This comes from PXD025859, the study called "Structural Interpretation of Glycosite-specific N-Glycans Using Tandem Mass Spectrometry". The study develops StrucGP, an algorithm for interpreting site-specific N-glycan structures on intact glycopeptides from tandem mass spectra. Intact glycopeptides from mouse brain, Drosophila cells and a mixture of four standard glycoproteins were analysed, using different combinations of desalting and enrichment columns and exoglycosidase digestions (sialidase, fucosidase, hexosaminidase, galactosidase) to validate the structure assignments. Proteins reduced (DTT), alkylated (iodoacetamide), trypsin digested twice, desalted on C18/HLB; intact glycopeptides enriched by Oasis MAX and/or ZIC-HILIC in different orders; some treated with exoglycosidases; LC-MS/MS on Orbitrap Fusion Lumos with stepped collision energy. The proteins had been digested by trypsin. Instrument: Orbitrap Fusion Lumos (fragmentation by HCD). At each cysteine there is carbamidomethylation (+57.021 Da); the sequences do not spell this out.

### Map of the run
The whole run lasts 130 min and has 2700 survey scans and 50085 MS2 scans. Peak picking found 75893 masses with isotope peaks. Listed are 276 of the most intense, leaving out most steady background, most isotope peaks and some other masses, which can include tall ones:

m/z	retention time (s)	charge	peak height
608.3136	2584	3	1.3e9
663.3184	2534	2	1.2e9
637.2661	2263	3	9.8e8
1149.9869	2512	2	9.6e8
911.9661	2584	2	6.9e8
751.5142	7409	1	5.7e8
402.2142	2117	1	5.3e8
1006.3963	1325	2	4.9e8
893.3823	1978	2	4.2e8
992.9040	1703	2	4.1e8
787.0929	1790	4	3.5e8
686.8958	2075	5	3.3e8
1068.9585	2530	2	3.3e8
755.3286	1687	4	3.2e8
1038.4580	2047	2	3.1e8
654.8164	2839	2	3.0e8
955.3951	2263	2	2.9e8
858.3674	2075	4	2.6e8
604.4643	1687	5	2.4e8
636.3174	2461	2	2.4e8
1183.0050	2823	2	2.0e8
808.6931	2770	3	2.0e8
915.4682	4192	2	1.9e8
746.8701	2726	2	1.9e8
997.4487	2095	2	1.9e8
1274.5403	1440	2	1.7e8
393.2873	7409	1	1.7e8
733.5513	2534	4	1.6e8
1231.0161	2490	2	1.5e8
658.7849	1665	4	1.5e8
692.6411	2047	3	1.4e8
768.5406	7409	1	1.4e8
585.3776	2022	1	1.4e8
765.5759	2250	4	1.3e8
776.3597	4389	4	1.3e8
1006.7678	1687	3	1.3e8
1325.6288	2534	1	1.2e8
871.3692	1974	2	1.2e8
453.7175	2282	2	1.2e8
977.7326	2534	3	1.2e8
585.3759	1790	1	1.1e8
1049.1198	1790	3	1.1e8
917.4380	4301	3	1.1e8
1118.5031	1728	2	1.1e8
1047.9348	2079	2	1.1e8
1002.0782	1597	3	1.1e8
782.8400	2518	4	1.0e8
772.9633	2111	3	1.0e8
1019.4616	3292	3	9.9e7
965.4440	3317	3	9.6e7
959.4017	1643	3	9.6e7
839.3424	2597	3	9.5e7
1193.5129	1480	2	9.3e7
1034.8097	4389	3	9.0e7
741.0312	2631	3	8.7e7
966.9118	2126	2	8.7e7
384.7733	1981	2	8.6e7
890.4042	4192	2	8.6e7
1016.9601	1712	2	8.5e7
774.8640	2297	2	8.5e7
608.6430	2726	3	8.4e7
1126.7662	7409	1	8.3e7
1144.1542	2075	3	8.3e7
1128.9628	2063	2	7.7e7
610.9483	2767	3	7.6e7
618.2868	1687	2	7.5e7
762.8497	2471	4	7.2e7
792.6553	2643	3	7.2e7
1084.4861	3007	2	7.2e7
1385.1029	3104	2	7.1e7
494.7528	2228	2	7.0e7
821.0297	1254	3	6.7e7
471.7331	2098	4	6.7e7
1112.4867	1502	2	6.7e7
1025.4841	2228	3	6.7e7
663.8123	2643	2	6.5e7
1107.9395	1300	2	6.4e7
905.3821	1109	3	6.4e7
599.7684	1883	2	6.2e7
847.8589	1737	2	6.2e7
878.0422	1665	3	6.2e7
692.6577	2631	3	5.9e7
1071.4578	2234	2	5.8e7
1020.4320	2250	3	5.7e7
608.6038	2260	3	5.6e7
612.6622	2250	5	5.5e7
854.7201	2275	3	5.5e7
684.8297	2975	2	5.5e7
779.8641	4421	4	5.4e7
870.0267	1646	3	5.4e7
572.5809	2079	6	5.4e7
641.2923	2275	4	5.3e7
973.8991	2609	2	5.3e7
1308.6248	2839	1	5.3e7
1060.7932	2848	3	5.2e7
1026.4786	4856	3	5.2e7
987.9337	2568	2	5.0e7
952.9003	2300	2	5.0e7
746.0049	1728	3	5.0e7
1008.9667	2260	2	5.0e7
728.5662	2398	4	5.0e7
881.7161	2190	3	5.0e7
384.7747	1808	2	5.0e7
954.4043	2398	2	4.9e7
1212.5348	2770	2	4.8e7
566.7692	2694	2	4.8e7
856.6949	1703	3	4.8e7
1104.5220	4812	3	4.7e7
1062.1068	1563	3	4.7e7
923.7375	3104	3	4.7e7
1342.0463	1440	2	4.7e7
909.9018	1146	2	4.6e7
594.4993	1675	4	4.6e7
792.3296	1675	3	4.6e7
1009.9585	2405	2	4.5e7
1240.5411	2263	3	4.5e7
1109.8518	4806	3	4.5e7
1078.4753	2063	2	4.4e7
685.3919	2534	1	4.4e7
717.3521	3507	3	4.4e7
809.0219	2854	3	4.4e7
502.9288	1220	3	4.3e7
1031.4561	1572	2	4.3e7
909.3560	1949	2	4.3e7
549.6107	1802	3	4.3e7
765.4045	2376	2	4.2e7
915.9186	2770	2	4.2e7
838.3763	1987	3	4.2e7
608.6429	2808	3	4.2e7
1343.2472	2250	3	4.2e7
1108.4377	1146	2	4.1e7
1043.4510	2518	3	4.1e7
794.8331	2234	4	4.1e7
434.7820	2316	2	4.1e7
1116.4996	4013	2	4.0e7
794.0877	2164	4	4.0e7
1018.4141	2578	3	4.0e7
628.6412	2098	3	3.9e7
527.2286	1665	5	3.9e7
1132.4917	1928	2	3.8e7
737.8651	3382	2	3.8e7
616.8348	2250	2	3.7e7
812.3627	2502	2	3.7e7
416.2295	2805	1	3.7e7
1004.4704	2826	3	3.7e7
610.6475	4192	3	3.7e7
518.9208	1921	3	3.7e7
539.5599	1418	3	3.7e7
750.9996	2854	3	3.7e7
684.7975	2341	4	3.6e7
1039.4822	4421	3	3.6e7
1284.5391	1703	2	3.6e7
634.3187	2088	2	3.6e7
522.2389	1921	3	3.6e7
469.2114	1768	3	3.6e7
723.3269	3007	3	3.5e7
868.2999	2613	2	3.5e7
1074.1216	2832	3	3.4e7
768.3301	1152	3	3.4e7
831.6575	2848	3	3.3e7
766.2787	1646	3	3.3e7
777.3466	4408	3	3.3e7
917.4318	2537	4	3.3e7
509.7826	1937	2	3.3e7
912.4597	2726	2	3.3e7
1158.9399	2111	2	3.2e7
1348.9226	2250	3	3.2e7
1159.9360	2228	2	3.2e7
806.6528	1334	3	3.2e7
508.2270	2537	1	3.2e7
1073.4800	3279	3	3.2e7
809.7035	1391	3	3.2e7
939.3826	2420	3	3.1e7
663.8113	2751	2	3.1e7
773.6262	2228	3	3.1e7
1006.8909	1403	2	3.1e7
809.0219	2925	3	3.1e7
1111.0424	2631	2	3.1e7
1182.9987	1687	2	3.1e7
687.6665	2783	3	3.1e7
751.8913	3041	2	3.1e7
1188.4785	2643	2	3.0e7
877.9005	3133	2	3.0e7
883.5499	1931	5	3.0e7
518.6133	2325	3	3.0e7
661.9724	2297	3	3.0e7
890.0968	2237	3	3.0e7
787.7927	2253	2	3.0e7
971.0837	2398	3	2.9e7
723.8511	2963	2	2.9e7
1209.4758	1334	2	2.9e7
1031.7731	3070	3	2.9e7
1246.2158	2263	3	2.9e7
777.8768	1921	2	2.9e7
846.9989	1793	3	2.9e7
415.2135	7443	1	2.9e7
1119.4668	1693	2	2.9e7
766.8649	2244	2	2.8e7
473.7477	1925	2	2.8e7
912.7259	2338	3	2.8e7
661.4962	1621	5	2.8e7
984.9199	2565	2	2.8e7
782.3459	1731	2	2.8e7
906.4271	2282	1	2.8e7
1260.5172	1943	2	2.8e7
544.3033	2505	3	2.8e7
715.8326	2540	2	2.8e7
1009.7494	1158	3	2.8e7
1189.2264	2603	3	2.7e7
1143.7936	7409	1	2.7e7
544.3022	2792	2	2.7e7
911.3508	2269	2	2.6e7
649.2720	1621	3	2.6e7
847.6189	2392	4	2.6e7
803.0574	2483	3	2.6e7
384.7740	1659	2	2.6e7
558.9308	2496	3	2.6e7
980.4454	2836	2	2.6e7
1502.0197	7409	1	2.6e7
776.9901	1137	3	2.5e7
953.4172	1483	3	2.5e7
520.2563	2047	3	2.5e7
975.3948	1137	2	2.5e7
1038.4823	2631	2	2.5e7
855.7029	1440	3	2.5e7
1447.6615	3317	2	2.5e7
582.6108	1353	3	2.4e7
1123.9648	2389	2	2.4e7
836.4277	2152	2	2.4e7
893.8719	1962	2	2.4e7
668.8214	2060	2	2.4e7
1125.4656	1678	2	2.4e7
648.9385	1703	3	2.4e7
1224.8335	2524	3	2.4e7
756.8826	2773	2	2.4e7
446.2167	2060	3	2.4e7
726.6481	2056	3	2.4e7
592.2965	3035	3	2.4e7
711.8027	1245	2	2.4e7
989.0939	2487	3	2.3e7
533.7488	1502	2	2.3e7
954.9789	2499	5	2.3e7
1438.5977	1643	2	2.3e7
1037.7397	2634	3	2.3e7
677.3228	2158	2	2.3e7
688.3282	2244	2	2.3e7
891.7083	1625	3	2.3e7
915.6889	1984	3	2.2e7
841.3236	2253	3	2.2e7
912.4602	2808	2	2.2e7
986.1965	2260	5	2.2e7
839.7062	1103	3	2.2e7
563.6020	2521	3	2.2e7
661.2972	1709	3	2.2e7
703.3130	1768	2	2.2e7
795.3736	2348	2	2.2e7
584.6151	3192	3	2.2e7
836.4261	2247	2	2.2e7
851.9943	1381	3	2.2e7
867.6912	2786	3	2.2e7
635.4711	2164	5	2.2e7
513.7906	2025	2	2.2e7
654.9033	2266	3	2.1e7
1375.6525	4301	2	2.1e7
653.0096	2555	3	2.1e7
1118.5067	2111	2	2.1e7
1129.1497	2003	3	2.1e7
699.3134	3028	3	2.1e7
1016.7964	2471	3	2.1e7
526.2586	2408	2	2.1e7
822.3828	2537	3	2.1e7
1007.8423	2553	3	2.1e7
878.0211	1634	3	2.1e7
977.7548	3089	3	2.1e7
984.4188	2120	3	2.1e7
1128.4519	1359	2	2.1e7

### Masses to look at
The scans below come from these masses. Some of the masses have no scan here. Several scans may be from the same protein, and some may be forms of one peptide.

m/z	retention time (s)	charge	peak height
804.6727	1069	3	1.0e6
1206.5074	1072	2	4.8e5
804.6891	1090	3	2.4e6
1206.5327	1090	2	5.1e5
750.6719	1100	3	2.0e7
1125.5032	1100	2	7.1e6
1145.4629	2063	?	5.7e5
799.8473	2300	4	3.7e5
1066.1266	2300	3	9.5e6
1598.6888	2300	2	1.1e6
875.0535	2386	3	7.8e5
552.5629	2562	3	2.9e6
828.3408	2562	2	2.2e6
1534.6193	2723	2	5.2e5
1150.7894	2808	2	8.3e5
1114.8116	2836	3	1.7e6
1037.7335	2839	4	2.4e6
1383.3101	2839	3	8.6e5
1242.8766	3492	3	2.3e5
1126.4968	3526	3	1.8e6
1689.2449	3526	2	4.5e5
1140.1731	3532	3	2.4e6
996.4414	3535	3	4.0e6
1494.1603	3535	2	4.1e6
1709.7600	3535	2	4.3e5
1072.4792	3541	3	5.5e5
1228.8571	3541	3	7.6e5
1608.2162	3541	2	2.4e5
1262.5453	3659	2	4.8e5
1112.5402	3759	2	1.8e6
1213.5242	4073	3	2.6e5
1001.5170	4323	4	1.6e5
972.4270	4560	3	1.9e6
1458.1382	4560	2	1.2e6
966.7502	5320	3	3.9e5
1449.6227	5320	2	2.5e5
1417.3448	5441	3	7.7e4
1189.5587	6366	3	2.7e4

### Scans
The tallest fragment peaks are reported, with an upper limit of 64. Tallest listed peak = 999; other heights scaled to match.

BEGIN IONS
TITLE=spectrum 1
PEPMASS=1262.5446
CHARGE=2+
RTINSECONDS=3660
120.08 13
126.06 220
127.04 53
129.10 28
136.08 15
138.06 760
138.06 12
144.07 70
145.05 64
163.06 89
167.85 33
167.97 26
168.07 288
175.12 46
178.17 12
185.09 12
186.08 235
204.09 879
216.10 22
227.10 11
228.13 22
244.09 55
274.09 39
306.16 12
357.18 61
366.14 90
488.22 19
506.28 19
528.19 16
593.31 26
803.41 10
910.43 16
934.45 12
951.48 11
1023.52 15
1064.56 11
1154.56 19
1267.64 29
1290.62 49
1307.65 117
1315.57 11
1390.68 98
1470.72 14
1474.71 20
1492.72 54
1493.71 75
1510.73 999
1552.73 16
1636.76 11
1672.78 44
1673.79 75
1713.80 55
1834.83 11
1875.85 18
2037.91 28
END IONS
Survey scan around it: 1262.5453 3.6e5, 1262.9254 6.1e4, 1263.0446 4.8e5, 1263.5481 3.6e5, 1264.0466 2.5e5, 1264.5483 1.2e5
Peptide candidates:
  NELMLN(+1216.42)SSLMR, probability 90%
Fragment ions:
ion	m/z
HexNAc fragment	138.06
HexNAc fragment	144.07
HexNAc-2H2O	168.07
y1	175.12
HexNAc-H2O	186.08
HexNAc	204.09
a2	216.10
LN internal	228.13
b2	244.09
y2	306.16
b3	357.18
HexHexNAc	366.14
b4	488.22
y4	506.28
Hex2HexNAc	528.19
y5	593.31
y7-NH3	803.41
y8-NH3	934.45
y8	951.48
y9	1064.56
Y0	1307.65
Y1	1510.73
Y2	1713.80
Y3	1875.85
Y4	2037.91

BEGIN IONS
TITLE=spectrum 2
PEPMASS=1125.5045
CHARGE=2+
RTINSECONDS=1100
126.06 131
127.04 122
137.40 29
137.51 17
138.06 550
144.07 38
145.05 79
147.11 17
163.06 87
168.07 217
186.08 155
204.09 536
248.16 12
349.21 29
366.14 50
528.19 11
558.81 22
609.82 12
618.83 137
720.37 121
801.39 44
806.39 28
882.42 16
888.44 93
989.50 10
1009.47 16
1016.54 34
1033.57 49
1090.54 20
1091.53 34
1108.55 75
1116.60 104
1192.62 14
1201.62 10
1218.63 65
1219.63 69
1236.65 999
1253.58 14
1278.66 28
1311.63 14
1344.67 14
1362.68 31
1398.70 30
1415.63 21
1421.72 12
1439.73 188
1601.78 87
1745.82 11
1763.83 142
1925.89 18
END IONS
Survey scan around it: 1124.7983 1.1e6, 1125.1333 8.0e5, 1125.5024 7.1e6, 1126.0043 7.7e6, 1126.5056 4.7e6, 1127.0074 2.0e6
Peptide candidates:
  IRN(+1216.42)VSDTTK, probability 90%
Fragment ions:
ion	m/z
HexNAc fragment	138.06
HexNAc fragment	144.07
y1	147.11
HexNAc-2H2O	168.07
HexNAc-H2O	186.08
HexNAc	204.09
y2	248.16
y3	349.21
HexHexNAc	366.14
Hex2HexNAc	528.19
Y1^2	618.83
Y2^2	720.37
Y3^2	801.39
Y4^2	882.42
Y0	1033.57
Y1	1236.65
Y2	1439.73
Y3	1601.78
Y4	1763.83
Y5	1925.89

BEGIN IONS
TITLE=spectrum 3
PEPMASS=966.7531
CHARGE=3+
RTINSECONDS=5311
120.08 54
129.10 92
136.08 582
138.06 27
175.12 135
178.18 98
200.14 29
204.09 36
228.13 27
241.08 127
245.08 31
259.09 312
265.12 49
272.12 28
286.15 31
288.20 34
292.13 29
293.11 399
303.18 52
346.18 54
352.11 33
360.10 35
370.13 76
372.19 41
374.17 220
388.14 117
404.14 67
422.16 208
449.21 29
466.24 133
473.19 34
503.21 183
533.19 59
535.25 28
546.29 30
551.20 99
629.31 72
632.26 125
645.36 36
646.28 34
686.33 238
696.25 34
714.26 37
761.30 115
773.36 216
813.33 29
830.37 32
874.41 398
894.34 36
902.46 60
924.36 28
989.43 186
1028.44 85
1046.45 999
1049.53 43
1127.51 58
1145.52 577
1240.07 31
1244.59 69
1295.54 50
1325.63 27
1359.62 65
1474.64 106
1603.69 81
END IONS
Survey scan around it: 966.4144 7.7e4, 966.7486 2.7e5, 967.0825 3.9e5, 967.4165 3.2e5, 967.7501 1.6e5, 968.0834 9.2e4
Peptide candidates:
  (-17.03)-QVYEEEYGSNLEDDVVGDTSGYYQR, probability 99%
Fragment ions:
ion	m/z
imm. Y	136.08
y1	175.12
NL-CO internal	200.14
NL internal	228.13
EE-H2O internal	241.08
ED internal	245.08
EE internal	259.09
YE-CO internal	265.12
VGD internal	272.12
y2-NH3	286.15
YQ internal	292.13
YE internal	293.11
y2	303.18
a3	346.18
EDD internal	360.10
EEE-H2O internal	370.13
GSNL internal	372.19
b3	374.17
EEE internal	388.14
YEE-H2O internal	404.14
YEE internal	422.16
y3-NH3	449.21
y3	466.24
LEDD internal	473.19
b4	503.21
YEEE internal	551.20
y4	629.31
b5	632.26
y5	686.33
b6	761.30
y6	773.36
y7	874.41
b7	924.36
y8	989.43
y9-H2O	1028.44
y9	1046.45
y10-H2O	1127.51
y10	1145.52
y11	1244.59
b11	1295.54
y12	1359.62
y13	1474.64
y14	1603.69

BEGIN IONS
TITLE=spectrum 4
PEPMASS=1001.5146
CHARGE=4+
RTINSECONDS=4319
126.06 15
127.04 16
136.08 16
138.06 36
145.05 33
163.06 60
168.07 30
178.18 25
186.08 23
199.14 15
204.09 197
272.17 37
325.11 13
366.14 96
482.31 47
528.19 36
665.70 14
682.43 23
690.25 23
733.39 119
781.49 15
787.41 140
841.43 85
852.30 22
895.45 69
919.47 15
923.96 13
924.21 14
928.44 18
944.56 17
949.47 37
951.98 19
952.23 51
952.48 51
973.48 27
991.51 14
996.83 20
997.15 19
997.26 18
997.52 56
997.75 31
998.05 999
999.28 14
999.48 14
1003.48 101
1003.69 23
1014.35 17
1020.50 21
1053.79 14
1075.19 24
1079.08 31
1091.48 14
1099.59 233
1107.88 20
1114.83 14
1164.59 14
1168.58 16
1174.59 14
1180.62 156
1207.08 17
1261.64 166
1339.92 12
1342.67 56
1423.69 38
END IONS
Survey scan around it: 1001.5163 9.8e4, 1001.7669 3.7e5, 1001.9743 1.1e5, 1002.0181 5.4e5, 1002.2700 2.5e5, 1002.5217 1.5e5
Peptide candidates:
  VVLAETTNAHATLTGLHYYHQDWSHAAAYVTVPPLR, probability 60%
Fragment ions:
ion	m/z
imm. Y	136.08
b2	199.14
y4	482.31
y6	682.43
y7	781.49
y8	944.56
b25^3	949.47
y34^4	951.98
y34^4 M+1	952.23
y34^4 M+2	952.48
b27^3	996.83
p-NH3^4	997.26
p-NH3^4 M+1	997.52
b28^3	1020.50
b30^3	1107.88
y31^3	1164.59
b32^3	1174.59
b25^2	1423.69

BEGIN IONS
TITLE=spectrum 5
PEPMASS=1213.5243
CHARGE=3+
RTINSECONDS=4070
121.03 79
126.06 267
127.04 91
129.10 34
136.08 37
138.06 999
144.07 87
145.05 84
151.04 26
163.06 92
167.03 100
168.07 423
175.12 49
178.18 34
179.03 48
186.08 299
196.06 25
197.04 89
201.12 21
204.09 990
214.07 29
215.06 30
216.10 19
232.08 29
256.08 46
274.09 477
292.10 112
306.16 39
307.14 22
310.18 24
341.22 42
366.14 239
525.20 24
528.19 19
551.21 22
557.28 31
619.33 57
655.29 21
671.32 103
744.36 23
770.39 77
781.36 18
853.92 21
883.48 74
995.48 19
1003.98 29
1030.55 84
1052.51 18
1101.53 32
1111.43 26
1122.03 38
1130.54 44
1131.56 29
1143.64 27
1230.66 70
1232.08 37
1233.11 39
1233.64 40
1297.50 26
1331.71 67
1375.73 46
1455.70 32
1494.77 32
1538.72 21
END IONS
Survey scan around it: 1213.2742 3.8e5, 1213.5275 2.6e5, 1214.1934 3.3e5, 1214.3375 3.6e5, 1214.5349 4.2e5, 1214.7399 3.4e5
Peptide candidates:
  NTDGTYNYTSLFLVNSSAHR plus an N-glycan near 1378 Da; its composition is open, probability 90%
Fragment ions:
ion	m/z
imm. Y	136.08
HexNAc fragment	138.06
HexNAc fragment	144.07
HexNAc-2H2O	168.07
y1	175.12
HexNAc-H2O	186.08
SL internal	201.12
HexNAc	204.09
b2	216.10
HexHexNAc	366.14
Hex2HexNAc	528.19
y5	557.28
y6	671.32
y7	770.39
y8	883.48
y9	1030.55
Y0^2	1130.54
y10	1143.64
y11	1230.66
Y1^2	1232.08
y12	1331.71
y13	1494.77

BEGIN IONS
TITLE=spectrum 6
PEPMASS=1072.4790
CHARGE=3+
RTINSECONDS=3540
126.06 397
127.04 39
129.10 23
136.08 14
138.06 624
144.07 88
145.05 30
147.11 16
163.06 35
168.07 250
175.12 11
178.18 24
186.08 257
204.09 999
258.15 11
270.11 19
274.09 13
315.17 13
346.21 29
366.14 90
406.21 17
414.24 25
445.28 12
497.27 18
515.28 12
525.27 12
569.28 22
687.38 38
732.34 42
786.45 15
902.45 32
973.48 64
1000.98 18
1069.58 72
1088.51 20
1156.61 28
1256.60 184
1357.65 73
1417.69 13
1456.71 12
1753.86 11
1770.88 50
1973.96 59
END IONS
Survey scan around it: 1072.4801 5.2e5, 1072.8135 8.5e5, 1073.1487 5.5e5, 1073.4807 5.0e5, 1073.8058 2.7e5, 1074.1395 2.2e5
Peptide candidates:
  ISNVTPADAGIYYCVK plus an N-glycan near 1445 Da; its composition is open, probability 90%
Fragment ions:
ion	m/z
y1-H2O	129.10
imm. Y	136.08
HexNAc fragment	138.06
HexNAc fragment	144.07
y1	147.11
HexNAc-2H2O	168.07
HexNAc-H2O	186.08
HexNAc	204.09
b3	315.17
HexHexNAc	366.14
y3	406.21
b4	414.24
b5-H2O	497.27
b5	515.28
PADAGI internal	525.27
y4	569.28
y5	732.34
y7	902.45
y8	973.48
y9	1088.51
y11	1256.60
y12	1357.65
y13	1456.71
Y0	1770.88
Y1	1973.96

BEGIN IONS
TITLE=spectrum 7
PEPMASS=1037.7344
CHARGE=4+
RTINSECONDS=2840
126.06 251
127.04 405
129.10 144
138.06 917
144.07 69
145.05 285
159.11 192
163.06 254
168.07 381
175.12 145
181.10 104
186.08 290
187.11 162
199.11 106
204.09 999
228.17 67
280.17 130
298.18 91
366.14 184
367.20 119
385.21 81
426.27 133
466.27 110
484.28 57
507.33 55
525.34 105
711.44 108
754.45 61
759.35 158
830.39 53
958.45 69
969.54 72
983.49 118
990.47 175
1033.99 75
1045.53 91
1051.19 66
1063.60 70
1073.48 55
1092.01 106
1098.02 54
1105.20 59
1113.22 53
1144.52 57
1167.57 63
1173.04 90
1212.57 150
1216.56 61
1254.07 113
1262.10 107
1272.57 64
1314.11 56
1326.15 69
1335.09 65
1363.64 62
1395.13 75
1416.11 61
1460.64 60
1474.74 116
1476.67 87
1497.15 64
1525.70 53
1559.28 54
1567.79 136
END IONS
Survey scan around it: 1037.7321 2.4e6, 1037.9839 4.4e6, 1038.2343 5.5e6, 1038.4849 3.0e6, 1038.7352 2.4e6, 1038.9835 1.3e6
Peptide candidates:
  VSPTVKVTQQSPTSMNQVN(+1216.42)LTCRAER, probability 90%
Fragment ions:
ion	m/z
HexNAc fragment	138.06
HexNAc fragment	144.07
a2	159.11
HexNAc-2H2O	168.07
y1	175.12
PT-H2O internal	181.10
HexNAc-H2O	186.08
b2	187.11
PT internal	199.11
HexNAc	204.09
VK internal	228.17
b6-NH3^2	298.18
HexHexNAc	366.14
b4-H2O	367.20
b4	385.21
PTVK internal	426.27
b5-H2O	466.27
b5	484.28
PTVKV internal	525.34
b7	711.44
Y1^3	1045.53
Y2^3	1113.22
Y1^2	1567.79

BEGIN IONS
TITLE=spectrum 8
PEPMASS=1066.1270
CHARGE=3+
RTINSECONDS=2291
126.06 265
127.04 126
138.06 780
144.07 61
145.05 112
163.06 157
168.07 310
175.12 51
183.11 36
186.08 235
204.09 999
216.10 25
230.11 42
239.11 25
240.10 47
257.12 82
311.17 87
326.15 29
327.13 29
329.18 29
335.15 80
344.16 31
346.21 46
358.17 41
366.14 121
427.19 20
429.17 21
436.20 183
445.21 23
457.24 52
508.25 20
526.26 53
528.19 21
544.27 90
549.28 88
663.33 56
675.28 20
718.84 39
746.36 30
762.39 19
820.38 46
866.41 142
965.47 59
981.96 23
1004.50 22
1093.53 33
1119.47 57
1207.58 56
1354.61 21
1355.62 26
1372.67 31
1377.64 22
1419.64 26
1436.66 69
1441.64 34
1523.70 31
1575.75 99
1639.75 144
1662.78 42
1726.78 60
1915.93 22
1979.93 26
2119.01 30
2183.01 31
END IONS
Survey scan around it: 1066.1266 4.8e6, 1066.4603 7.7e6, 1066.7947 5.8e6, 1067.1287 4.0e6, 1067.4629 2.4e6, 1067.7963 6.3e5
Peptide candidates:
  VTQQSPTSM(+15.99)NQVN(+1216.42)LTCR, probability 90%
Fragment ions:
ion	m/z
HexNAc fragment	138.06
HexNAc fragment	144.07
HexNAc-2H2O	168.07
y1	175.12
b2-H2O	183.11
HexNAc-H2O	186.08
HexNAc	204.09
QS internal	216.10
TQ internal	230.11
QQ internal	257.12
b3-H2O	311.17
QQS-H2O internal	326.15
b3	329.18
y2	335.15
QQS internal	344.16
TQQ internal	358.17
HexHexNAc	366.14
y3	436.20
TQQS internal	445.21
b4	457.24
b5-H2O	526.26
Hex2HexNAc	528.19
b5	544.27
y4	549.28
y5	663.33
PTSM(+15.99)NQ internal	675.28
y12^2	718.84
y6	762.39
y8	1004.50
y12-CH4SO	1372.67
y12-NH3	1419.64
y12	1436.66
y13	1523.70
Y0	1979.93
Y1	2183.01

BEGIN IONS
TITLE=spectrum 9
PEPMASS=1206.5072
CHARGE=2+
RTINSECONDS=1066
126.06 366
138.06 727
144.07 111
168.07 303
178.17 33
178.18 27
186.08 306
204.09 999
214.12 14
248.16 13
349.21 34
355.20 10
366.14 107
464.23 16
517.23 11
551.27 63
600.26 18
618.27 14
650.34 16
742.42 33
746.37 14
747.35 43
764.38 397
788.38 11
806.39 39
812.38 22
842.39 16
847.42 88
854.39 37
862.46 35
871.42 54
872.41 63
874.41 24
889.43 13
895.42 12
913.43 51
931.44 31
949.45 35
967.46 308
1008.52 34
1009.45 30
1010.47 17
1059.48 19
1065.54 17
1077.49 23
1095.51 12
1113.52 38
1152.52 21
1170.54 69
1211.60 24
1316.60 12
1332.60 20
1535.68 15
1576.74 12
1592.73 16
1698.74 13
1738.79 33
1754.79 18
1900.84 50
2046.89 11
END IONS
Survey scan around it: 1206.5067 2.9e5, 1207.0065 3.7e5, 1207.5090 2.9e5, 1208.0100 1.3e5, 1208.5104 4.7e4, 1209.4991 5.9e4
Peptide candidates:
  N(+1647.61)VSDTTK, probability 90%
Fragment ions:
ion	m/z
HexNAc fragment	138.06
HexNAc fragment	144.07
HexNAc-2H2O	168.07
HexNAc-H2O	186.08
HexNAc	204.09
b2	214.12
y2	248.16
y3	349.21
HexHexNAc	366.14
y4	464.23
b5	517.23
y5	551.27
b6-H2O	600.26
b6	618.27
y6	650.34
Y0	764.38
Y1	967.46
Y1+Fuc	1113.52
Y2	1170.54
Y2+Fuc	1316.60
Y3	1332.60

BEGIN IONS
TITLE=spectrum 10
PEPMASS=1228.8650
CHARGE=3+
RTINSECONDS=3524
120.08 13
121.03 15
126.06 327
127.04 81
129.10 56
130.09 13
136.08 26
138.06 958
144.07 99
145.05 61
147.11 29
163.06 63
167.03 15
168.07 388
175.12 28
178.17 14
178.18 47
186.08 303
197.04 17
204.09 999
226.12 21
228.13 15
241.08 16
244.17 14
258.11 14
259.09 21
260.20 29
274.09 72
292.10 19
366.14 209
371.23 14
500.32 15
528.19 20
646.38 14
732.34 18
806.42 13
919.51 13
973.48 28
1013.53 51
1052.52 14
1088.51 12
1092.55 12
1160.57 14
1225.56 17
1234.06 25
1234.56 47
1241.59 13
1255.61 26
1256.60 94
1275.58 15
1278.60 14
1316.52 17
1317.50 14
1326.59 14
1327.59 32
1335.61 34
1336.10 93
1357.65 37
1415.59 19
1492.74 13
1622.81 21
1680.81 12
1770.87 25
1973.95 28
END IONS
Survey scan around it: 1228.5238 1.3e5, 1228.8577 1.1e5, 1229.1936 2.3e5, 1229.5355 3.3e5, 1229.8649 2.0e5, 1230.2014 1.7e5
Peptide candidates:
  ISNVTPADAGIYYCVK with an N-glycan of about 1914 Da, composition not settled, probability 90%
Fragment ions:
ion	m/z
y1-H2O	129.10
y1-NH3	130.09
imm. Y	136.08
HexNAc fragment	138.06
HexNAc fragment	144.07
y1	147.11
HexNAc-2H2O	168.07
HexNAc-H2O	186.08
HexNAc	204.09
ADA internal	258.11
NeuAc-H2O	274.09
NeuAc	292.10
HexHexNAc	366.14
Hex2HexNAc	528.19
y5	732.34
y8	973.48
y9	1088.51
y11	1256.60
y12	1357.65
Y0	1770.87
Y1	1973.95

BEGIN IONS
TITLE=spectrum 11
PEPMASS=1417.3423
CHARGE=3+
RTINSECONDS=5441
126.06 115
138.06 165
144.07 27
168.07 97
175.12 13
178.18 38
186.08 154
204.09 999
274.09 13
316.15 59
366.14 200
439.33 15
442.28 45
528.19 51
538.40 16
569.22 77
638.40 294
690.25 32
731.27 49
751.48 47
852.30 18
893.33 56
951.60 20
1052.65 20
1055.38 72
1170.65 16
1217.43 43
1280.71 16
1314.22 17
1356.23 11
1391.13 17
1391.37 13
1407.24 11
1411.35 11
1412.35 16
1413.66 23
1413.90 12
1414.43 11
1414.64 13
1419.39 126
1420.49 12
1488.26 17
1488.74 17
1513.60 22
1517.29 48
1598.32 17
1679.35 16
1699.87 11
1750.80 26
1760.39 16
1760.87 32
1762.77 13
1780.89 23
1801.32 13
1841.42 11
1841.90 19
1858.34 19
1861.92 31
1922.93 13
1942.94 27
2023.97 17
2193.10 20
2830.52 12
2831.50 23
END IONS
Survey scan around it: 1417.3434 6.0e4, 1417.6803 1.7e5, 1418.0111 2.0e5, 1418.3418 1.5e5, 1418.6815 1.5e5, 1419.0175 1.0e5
Peptide candidates:
  SVSVAAGDSTVLN(+1622.58)CTLTSLLPVGPIR, probability 90%
Fragment ions:
ion	m/z
HexNAc fragment	138.06
HexNAc fragment	144.07
HexNAc-2H2O	168.07
y1	175.12
HexNAc-H2O	186.08
HexNAc	204.09
HexHexNAc	366.14
y4	442.28
Hex2HexNAc	528.19
y6	638.40
y7	751.48
y9	951.60
y10	1052.65
Y0^2	1314.22
Y2^2	1517.29
Y3^2	1598.32
Y4^2	1679.35

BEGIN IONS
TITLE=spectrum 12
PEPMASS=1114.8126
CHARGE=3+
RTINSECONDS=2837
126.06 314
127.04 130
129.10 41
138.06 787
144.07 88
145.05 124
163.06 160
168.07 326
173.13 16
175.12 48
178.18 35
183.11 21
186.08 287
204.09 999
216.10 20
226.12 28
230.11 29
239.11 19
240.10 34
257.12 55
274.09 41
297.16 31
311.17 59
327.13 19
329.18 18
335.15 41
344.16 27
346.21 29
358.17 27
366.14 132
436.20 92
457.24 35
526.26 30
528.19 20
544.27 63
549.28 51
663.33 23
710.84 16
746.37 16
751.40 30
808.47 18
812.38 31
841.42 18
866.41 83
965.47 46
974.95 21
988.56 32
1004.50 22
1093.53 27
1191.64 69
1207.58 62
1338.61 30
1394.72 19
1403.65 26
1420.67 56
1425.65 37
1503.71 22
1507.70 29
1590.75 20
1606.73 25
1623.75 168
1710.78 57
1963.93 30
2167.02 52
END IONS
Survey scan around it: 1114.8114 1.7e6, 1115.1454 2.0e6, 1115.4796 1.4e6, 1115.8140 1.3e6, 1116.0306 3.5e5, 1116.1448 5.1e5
Peptide candidates:
  VTQQSPTSMNQVN(+1378.48)LTCR, probability 90%
Fragment ions:
ion	m/z
HexNAc fragment	138.06
HexNAc fragment	144.07
HexNAc-2H2O	168.07
a2	173.13
y1	175.12
b2-H2O	183.11
HexNAc-H2O	186.08
HexNAc	204.09
QS internal	216.10
TQ internal	230.11
QQ internal	257.12
b3-H2O	311.17
b3	329.18
y2	335.15
QQS internal	344.16
TQQ internal	358.17
HexHexNAc	366.14
y3	436.20
b4	457.24
b5-H2O	526.26
Hex2HexNAc	528.19
b5	544.27
y4	549.28
y5	663.33
y12^2	710.84
b8-NH3	812.38
y8	1004.50
y12-NH3	1403.65
y12	1420.67
y13	1507.70
Y0	1963.93
Y1	2167.02

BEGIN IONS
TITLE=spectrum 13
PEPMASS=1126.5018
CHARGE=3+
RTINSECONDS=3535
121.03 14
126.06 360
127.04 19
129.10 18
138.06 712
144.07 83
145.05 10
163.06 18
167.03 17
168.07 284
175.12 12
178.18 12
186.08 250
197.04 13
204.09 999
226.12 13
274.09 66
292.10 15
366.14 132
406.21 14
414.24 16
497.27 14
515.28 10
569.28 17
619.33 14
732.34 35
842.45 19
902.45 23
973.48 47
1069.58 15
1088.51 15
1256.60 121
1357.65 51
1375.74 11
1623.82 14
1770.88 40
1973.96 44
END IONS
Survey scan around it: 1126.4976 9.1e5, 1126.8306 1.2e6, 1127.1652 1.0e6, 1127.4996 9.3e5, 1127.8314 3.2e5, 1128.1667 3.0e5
Peptide candidates:
  ISNVTPADAGIYYCVK carrying about 1607 Da of N-glycan of unsettled composition, probability 90%
Fragment ions:
ion	m/z
y1-H2O	129.10
HexNAc fragment	138.06
HexNAc fragment	144.07
HexNAc-2H2O	168.07
HexNAc-H2O	186.08
HexNAc	204.09
HexHexNAc	366.14
y3	406.21
b4	414.24
b5-H2O	497.27
b5	515.28
y4	569.28
y5	732.34
y7	902.45
y8	973.48
y9	1088.51
y11	1256.60
y12	1357.65
Y0	1770.88
Y1	1973.96

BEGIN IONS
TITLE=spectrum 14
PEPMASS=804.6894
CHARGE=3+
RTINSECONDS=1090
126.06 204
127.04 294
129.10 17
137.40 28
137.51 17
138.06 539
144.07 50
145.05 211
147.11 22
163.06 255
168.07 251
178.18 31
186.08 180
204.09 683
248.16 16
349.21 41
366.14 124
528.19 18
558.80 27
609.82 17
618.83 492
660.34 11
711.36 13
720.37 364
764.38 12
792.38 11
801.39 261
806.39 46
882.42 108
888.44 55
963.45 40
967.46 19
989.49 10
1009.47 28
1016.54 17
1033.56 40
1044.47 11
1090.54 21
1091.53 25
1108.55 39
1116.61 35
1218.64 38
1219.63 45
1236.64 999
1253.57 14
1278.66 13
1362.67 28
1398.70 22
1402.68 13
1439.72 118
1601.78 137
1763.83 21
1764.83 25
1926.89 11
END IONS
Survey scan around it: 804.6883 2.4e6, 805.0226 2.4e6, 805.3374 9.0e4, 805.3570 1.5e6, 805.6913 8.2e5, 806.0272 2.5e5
Peptide candidates:
  IRN(+1378.48)VSDTTK, probability 90%
Fragment ions:
ion	m/z
y1-H2O	129.10
HexNAc fragment	138.06
HexNAc fragment	144.07
y1	147.11
HexNAc-2H2O	168.07
HexNAc-H2O	186.08
HexNAc	204.09
y2	248.16
y3	349.21
HexHexNAc	366.14
Hex2HexNAc	528.19
Y1^2	618.83
Y2^2	720.37
y7	764.38
Y3^2	801.39
Y4^2	882.42
Y5^2	963.45
Y0	1033.56
Y1	1236.64
Y2	1439.72
Y3	1601.78
Y4	1763.83
Y4 M+1	1764.83

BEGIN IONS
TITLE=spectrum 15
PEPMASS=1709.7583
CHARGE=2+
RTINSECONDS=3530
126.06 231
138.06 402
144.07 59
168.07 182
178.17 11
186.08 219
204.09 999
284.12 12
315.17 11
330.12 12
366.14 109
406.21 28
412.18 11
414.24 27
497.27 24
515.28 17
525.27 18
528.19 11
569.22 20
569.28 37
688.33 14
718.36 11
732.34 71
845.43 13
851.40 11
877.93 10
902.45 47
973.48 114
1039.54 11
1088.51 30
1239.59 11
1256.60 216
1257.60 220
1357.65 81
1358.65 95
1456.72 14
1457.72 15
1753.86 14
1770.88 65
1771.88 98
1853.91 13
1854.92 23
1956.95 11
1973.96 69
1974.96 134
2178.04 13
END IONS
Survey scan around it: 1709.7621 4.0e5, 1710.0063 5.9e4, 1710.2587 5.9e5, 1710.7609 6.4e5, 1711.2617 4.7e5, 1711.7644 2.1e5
Peptide candidates:
  ISNVTPADAGIYYCVK with an N-glycan of about 1648 Da, composition not settled, probability 90%
Fragment ions:
ion	m/z
HexNAc fragment	138.06
HexNAc fragment	144.07
HexNAc-2H2O	168.07
HexNAc-H2O	186.08
HexNAc	204.09
PAD internal	284.12
b3	315.17
HexHexNAc	366.14
y3	406.21
PADAG internal	412.18
b4	414.24
b5-H2O	497.27
b5	515.28
PADAGI internal	525.27
Hex2HexNAc	528.19
y4	569.28
y5	732.34
y6	845.43
y7	902.45
y8	973.48
b11	1039.54
y9	1088.51
y11	1256.60
y11 M+1	1257.60
y12	1357.65
y12 M+1	1358.65
y13	1456.72
y13 M+1	1457.72
Y0	1770.88
Y0 M+1	1771.88
Y1	1973.96
Y1 M+1	1974.96

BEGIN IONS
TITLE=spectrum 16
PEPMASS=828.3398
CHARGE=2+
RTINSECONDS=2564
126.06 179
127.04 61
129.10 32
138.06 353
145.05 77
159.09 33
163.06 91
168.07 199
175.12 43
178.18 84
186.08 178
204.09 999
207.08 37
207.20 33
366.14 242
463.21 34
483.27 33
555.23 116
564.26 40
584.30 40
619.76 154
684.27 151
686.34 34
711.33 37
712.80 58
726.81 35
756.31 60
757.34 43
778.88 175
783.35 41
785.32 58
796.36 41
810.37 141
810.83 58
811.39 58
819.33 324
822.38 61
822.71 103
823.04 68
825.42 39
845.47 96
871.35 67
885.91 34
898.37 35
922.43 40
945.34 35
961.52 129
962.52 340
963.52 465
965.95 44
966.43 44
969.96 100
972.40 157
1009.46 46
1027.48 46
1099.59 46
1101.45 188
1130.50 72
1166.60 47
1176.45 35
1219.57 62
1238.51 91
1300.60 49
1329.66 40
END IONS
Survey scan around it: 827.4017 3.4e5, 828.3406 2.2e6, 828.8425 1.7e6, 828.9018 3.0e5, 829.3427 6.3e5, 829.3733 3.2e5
Peptide candidates:
  GSSWHETCFTCQR, probability 99%
Fragment ions:
ion	m/z
imm. W	159.09
y1	175.12
y3	463.21
b5	555.23
y4	564.26
y9^2	619.76
b6	684.27
y5	711.33
y10^2	712.80
y11^2	756.31
b7	785.32
p-H2O^2	819.33
y6	871.35
b8	945.34
y7	972.40
y8	1101.45
y9	1238.51

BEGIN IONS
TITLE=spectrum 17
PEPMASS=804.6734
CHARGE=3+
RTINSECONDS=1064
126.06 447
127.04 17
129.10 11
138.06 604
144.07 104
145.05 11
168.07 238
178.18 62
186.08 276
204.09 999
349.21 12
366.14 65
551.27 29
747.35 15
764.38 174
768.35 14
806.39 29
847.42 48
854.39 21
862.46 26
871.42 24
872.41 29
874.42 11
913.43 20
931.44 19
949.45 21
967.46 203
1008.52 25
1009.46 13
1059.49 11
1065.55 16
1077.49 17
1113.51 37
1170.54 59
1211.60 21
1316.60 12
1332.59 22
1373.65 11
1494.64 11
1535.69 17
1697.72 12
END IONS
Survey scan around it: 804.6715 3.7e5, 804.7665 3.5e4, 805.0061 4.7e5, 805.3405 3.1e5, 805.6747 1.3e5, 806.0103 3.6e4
Peptide candidates:
  N(+1647.61)VSDTTK, probability 90%
Fragment ions:
ion	m/z
y1-H2O	129.10
HexNAc fragment	138.06
HexNAc fragment	144.07
HexNAc-2H2O	168.07
HexNAc-H2O	186.08
HexNAc	204.09
y3	349.21
HexHexNAc	366.14
y5	551.27
Y0	764.38
Y1	967.46
Y1+Fuc	1113.51
Y2	1170.54
Y2+Fuc	1316.60
Y3	1332.59
Y4	1494.64

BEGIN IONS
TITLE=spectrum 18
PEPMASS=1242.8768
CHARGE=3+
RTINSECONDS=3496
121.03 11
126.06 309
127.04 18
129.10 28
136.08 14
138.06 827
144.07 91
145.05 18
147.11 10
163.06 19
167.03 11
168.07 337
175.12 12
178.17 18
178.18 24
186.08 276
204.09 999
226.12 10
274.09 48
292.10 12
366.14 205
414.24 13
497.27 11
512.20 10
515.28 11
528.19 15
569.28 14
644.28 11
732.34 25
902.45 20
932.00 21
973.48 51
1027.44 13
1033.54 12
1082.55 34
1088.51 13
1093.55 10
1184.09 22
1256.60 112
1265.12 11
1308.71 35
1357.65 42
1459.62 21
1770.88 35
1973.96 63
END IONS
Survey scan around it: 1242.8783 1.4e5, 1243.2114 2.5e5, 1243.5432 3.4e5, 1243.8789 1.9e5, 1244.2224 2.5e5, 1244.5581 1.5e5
Peptide candidates:
  ISNVTPADAGIYYCVK carrying about 1956 Da of N-glycan of unsettled composition, probability 90%
Fragment ions:
ion	m/z
y1-H2O	129.10
imm. Y	136.08
HexNAc fragment	138.06
HexNAc fragment	144.07
y1	147.11
HexNAc-2H2O	168.07
HexNAc-H2O	186.08
HexNAc	204.09
HexHexNAc	366.14
b4	414.24
b5-H2O	497.27
HexHexNAcFuc	512.20
b5	515.28
Hex2HexNAc	528.19
y4	569.28
y5	732.34
y7	902.45
y8	973.48
y9	1088.51
y11	1256.60
y12	1357.65
Y0	1770.88
Y1	1973.96

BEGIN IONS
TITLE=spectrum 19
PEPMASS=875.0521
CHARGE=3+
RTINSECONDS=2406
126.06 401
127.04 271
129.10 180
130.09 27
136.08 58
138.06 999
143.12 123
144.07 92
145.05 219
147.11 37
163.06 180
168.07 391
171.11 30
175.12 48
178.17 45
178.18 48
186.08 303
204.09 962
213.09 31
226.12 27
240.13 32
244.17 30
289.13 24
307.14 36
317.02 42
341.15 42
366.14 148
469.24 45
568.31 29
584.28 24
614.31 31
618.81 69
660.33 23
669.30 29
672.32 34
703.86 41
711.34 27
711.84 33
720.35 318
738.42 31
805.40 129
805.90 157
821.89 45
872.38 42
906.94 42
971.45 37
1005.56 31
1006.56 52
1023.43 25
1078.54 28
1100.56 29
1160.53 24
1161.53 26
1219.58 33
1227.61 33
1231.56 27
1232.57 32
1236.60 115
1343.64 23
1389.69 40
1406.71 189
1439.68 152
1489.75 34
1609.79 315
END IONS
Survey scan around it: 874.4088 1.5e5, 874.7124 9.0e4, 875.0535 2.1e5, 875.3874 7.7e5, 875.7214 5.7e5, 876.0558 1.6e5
Peptide candidates:
  GIPDQKVN(+1216.42)FTCK, probability 90%
Fragment ions:
ion	m/z
y1-H2O	129.10
y1-NH3	130.09
HexNAc fragment	138.06
a2	143.12
HexNAc fragment	144.07
y1	147.11
HexNAc-2H2O	168.07
b2	171.11
HexNAc-H2O	186.08
HexNAc	204.09
PD internal	213.09
y2-H2O	289.13
y2	307.14
PDQ internal	341.15
HexHexNAc	366.14
PDQK internal	469.24
PDQKV internal	568.31
y10^2	618.81
y5	669.30
Y0^2	703.86
b7	738.42
Y1^2	805.40
Y1^2 M+1	805.90
Y2^2	906.94
y10-NH3	1219.58
y10	1236.60
Y0	1406.71
Y1	1609.79

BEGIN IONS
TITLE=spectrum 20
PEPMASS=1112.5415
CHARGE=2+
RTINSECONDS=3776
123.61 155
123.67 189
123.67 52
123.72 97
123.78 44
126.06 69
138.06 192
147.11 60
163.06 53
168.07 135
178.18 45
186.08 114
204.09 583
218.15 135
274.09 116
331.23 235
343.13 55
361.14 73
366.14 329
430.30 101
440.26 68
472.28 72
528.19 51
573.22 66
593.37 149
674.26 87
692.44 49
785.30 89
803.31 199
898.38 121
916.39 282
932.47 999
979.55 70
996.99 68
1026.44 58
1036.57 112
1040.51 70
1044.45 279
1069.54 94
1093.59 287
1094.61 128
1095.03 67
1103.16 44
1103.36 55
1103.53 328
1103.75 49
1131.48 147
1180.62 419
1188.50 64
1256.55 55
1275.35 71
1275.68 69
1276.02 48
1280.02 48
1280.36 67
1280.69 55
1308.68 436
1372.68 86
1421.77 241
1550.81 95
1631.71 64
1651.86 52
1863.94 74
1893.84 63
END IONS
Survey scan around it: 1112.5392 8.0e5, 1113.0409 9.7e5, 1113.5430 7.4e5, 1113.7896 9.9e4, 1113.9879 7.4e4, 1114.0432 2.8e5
Peptide candidates:
  GSSEPDTEIQSGGGTEVYVLAK, probability 99%
Fragment ions:
ion	m/z
y1	147.11
y2	218.15
y3	331.23
b4-H2O	343.13
b4	361.14
y4	430.30
b6	573.22
y5	593.37
b7	674.26
y6	692.44
b8-H2O	785.30
b8	803.31
b9-H2O	898.38
b9	916.39
y18^2	932.47
y9	979.55
y19^2	996.99
b10-H2O	1026.44
y10	1036.57
y20^2	1040.51
b10	1044.45
y11	1093.59
p-H2O^2	1103.53
b11	1131.48
y12	1180.62
b12	1188.50
y13	1308.68
y14	1421.77
y15	1550.81
b17	1631.71
y16	1651.86
y18	1863.94
b19	1893.84

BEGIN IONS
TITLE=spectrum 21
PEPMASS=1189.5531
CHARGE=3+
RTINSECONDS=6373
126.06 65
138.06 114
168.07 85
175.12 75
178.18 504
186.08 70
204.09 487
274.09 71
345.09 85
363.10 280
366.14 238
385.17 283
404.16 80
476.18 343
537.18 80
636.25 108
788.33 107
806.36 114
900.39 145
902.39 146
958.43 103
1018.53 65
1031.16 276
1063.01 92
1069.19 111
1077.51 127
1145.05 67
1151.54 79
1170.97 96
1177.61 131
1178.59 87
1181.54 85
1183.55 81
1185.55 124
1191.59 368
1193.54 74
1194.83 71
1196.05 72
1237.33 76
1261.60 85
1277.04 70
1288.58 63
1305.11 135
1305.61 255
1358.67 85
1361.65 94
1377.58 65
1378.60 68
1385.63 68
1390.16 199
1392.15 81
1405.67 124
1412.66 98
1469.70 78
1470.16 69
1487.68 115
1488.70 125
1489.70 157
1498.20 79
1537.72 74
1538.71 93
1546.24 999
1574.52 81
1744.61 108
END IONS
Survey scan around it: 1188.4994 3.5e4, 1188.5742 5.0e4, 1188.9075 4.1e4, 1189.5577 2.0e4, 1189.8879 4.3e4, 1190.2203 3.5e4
Peptide candidates:
  DSCLPSQGLSFSYGDILHVINASDDEWWQAR, probability 90%
Fragment ions:
ion	m/z
y1	175.12
b3-H2O	345.09
b3	363.10
b4	476.18
b7	788.33
b9	958.43
y18^2	1063.01
p-H2O^3	1183.55
y21^2	1261.60
y22^2	1305.11
y22^2 M+1	1305.61
y23^2	1361.65
y11	1377.58
y11 M+1	1378.60
y24^2	1390.16
y26-H2O^2	1488.70
y27-NH3^2	1537.72
y27^2	1546.24

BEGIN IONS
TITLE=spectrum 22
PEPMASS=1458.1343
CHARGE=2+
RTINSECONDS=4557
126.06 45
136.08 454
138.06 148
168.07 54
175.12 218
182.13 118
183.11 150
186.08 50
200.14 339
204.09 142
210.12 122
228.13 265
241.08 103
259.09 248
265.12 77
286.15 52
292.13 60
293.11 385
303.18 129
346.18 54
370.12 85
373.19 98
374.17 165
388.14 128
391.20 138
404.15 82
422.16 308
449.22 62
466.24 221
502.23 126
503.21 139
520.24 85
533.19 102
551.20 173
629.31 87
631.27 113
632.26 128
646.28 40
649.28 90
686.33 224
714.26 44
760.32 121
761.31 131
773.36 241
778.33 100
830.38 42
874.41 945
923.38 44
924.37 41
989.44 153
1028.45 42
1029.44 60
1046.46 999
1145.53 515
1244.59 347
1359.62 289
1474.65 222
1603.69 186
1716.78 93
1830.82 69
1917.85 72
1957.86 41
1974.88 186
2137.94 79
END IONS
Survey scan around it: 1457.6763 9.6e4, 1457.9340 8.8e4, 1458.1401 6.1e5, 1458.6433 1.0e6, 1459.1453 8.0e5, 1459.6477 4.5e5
Relative to scan 3, this peptide measures about 17.02 Da heavier. Shared peaks include scan 3's y7, y8, y9, y10, y11, y12, y13 and y14. Shifted by that mass: scan 3's b3 to 391.20, b4 to 520.24, b5 to 649.28, b6 to 778.33.
Peptide candidates:
  QVYEEEYGSNLEDDVVGDTSGYYQR, probability 99%
Fragment ions:
ion	m/z
imm. Y	136.08
y1	175.12
a2	200.14
b2-H2O	210.12
b2	228.13
EE-H2O internal	241.08
EE internal	259.09
YE-CO internal	265.12
y2-NH3	286.15
YQ internal	292.13
YE internal	293.11
y2	303.18
EEE-H2O internal	370.12
b3-H2O	373.19
b3-NH3	374.17
EEE internal	388.14
b3	391.20
YEE-H2O internal	404.15
YEE internal	422.16
y3-NH3	449.22
y3	466.24
b4-H2O	502.23
b4-NH3	503.21
b4	520.24
YEEE internal	551.20
y4	629.31
b5-H2O	631.27
b5-NH3	632.26
b5	649.28
y5	686.33
b6-H2O	760.32
b6-NH3	761.31
y6	773.36
b6	778.33
y7	874.41
b7-H2O	923.38
b7-NH3	924.37
y8	989.44
y9-H2O	1028.45
y9-NH3	1029.44
y9	1046.46
y10	1145.53
y11	1244.59
y12	1359.62
y13	1474.65
y14	1603.69
y15	1716.78
y16	1830.82
y17	1917.85
y18-NH3	1957.86
y18	1974.88
y19	2137.94

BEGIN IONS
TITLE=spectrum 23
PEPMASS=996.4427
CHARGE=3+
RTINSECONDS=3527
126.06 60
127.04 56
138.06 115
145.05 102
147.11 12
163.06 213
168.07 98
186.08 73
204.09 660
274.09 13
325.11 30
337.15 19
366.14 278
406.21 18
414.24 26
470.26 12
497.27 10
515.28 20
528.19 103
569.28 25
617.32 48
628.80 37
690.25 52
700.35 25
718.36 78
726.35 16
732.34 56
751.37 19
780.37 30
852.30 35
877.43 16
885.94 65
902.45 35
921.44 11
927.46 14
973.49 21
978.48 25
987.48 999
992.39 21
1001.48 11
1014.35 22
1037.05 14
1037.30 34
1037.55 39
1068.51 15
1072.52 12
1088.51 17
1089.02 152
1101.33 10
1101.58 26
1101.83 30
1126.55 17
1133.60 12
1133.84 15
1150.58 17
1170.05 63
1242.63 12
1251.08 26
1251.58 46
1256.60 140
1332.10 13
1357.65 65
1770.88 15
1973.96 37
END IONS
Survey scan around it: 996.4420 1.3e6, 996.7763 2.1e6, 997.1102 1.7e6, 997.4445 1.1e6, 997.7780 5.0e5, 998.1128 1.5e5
Peptide candidates:
  ISN(+1216.42)VTPADAGIYYCVK, probability 90%
Fragment ions:
ion	m/z
HexNAc fragment	138.06
y1	147.11
HexNAc-2H2O	168.07
HexNAc-H2O	186.08
HexNAc	204.09
HexHexNAc	366.14
y3	406.21
b4	414.24
b5-H2O	497.27
b5	515.28
Hex2HexNAc	528.19
y4	569.28
y11^2	628.80
Y2^3	726.35
y5	732.34
Y3^3	780.37
Y0^2	885.94
y7	902.45
y8	973.49
Y1^2	987.48
y9	1088.51
Y2^2	1089.02
Y3^2	1170.05
Y4^2	1251.08
Y4^2 M+1	1251.58
y11	1256.60
Y5^2	1332.10
y12	1357.65
Y0	1770.88
Y1	1973.96

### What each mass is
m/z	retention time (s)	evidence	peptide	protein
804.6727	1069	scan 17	N(+1647.61)VSDTTK	Sirpa
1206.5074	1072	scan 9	N(+1647.61)VSDTTK	Sirpa
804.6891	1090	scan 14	IRN(+1378.48)VSDTTK	Sirpa
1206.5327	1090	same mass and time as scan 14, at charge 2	IRN(+1378.48)VSDTTK	Sirpa
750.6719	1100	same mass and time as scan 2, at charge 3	IRN(+1216.42)VSDTTK	Sirpa
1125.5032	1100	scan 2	IRN(+1216.42)VSDTTK	Sirpa
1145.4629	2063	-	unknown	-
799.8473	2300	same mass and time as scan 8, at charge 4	VTQQSPTSM(+15.99)NQVN(+1216.42)LTCR	Sirpa
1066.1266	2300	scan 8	VTQQSPTSM(+15.99)NQVN(+1216.42)LTCR	Sirpa
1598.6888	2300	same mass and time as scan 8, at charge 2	VTQQSPTSM(+15.99)NQVN(+1216.42)LTCR	Sirpa
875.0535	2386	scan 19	GIPDQKVN(+1216.42)FTCK	Sirpa
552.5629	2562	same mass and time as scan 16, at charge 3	GSSWHETCFTCQR	Fhl2
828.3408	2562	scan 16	GSSWHETCFTCQR	Fhl2
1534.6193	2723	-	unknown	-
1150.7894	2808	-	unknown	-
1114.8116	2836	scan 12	VTQQSPTSMNQVN(+1378.48)LTCR	Sirpa
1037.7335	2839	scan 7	VSPTVKVTQQSPTSMNQVN(+1216.42)LTCRAER	Sirpa
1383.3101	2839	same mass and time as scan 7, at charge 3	VSPTVKVTQQSPTSMNQVN(+1216.42)LTCRAER	Sirpa
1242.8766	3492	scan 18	ISNVTPADAGIYYCVK plus an N-glycan near 1956 Da; its composition is open	Sirpa
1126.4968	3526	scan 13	ISNVTPADAGIYYCVK, glycosylated (about 1607 Da of glycan, composition uncertain)	Sirpa
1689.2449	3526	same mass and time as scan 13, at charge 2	ISNVTPADAGIYYCVK with an N-glycan of about 1607 Da, composition not settled	Sirpa
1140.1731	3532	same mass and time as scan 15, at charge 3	ISNVTPADAGIYYCVK plus an N-glycan near 1648 Da; its composition is open	Sirpa
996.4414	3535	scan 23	ISN(+1216.42)VTPADAGIYYCVK	Sirpa
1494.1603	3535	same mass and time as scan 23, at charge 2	ISN(+1216.42)VTPADAGIYYCVK	Sirpa
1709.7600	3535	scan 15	ISNVTPADAGIYYCVK with an N-glycan of about 1648 Da, composition not settled	Sirpa
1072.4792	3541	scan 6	ISNVTPADAGIYYCVK with an N-glycan of about 1445 Da, composition not settled	Sirpa
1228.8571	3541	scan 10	ISNVTPADAGIYYCVK with an N-glycan of about 1914 Da, composition not settled	Sirpa
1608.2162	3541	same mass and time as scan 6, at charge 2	ISNVTPADAGIYYCVK, glycosylated (about 1445 Da of glycan, composition uncertain)	Sirpa
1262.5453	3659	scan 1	NELMLN(+1216.42)SSLMR	Agrn
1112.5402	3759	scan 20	GSSEPDTEIQSGGGTEVYVLAK	Sirpa
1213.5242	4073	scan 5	NTDGTYNYTSLFLVNSSAHR carrying about 1378 Da of N-glycan of unsettled composition	Sirpa
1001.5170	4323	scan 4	VVLAETTNAHATLTGLHYYHQDWSHAAAYVTVPPLR (uncertain)	Dpysl5, if the peptide is right
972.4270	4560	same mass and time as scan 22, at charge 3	QVYEEEYGSNLEDDVVGDTSGYYQR	Anxa5
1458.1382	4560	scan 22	QVYEEEYGSNLEDDVVGDTSGYYQR	Anxa5
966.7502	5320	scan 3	(-17.03)-QVYEEEYGSNLEDDVVGDTSGYYQR	Anxa5
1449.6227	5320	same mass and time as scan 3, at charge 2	(-17.03)-QVYEEEYGSNLEDDVVGDTSGYYQR	Anxa5
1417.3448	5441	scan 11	SVSVAAGDSTVLN(+1622.58)CTLTSLLPVGPIR	Sirpa
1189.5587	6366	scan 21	DSCLPSQGLSFSYGDILHVINASDDEWWQAR	Dlg3

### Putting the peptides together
- Scans 2, 5, 6, 7, 8, 9, 10, 11, 12, 13, 14, 15, 17, 18, 19, 20 and 23: 9 peptides of Tyrosine-protein phosphatase non-receptor type substrate 1 (Sirpa, P97797). These scans cover residues 42-67, 90-98, 108-123, 127-148, 161-172, 253-278 and 306-325 of its 513 residues.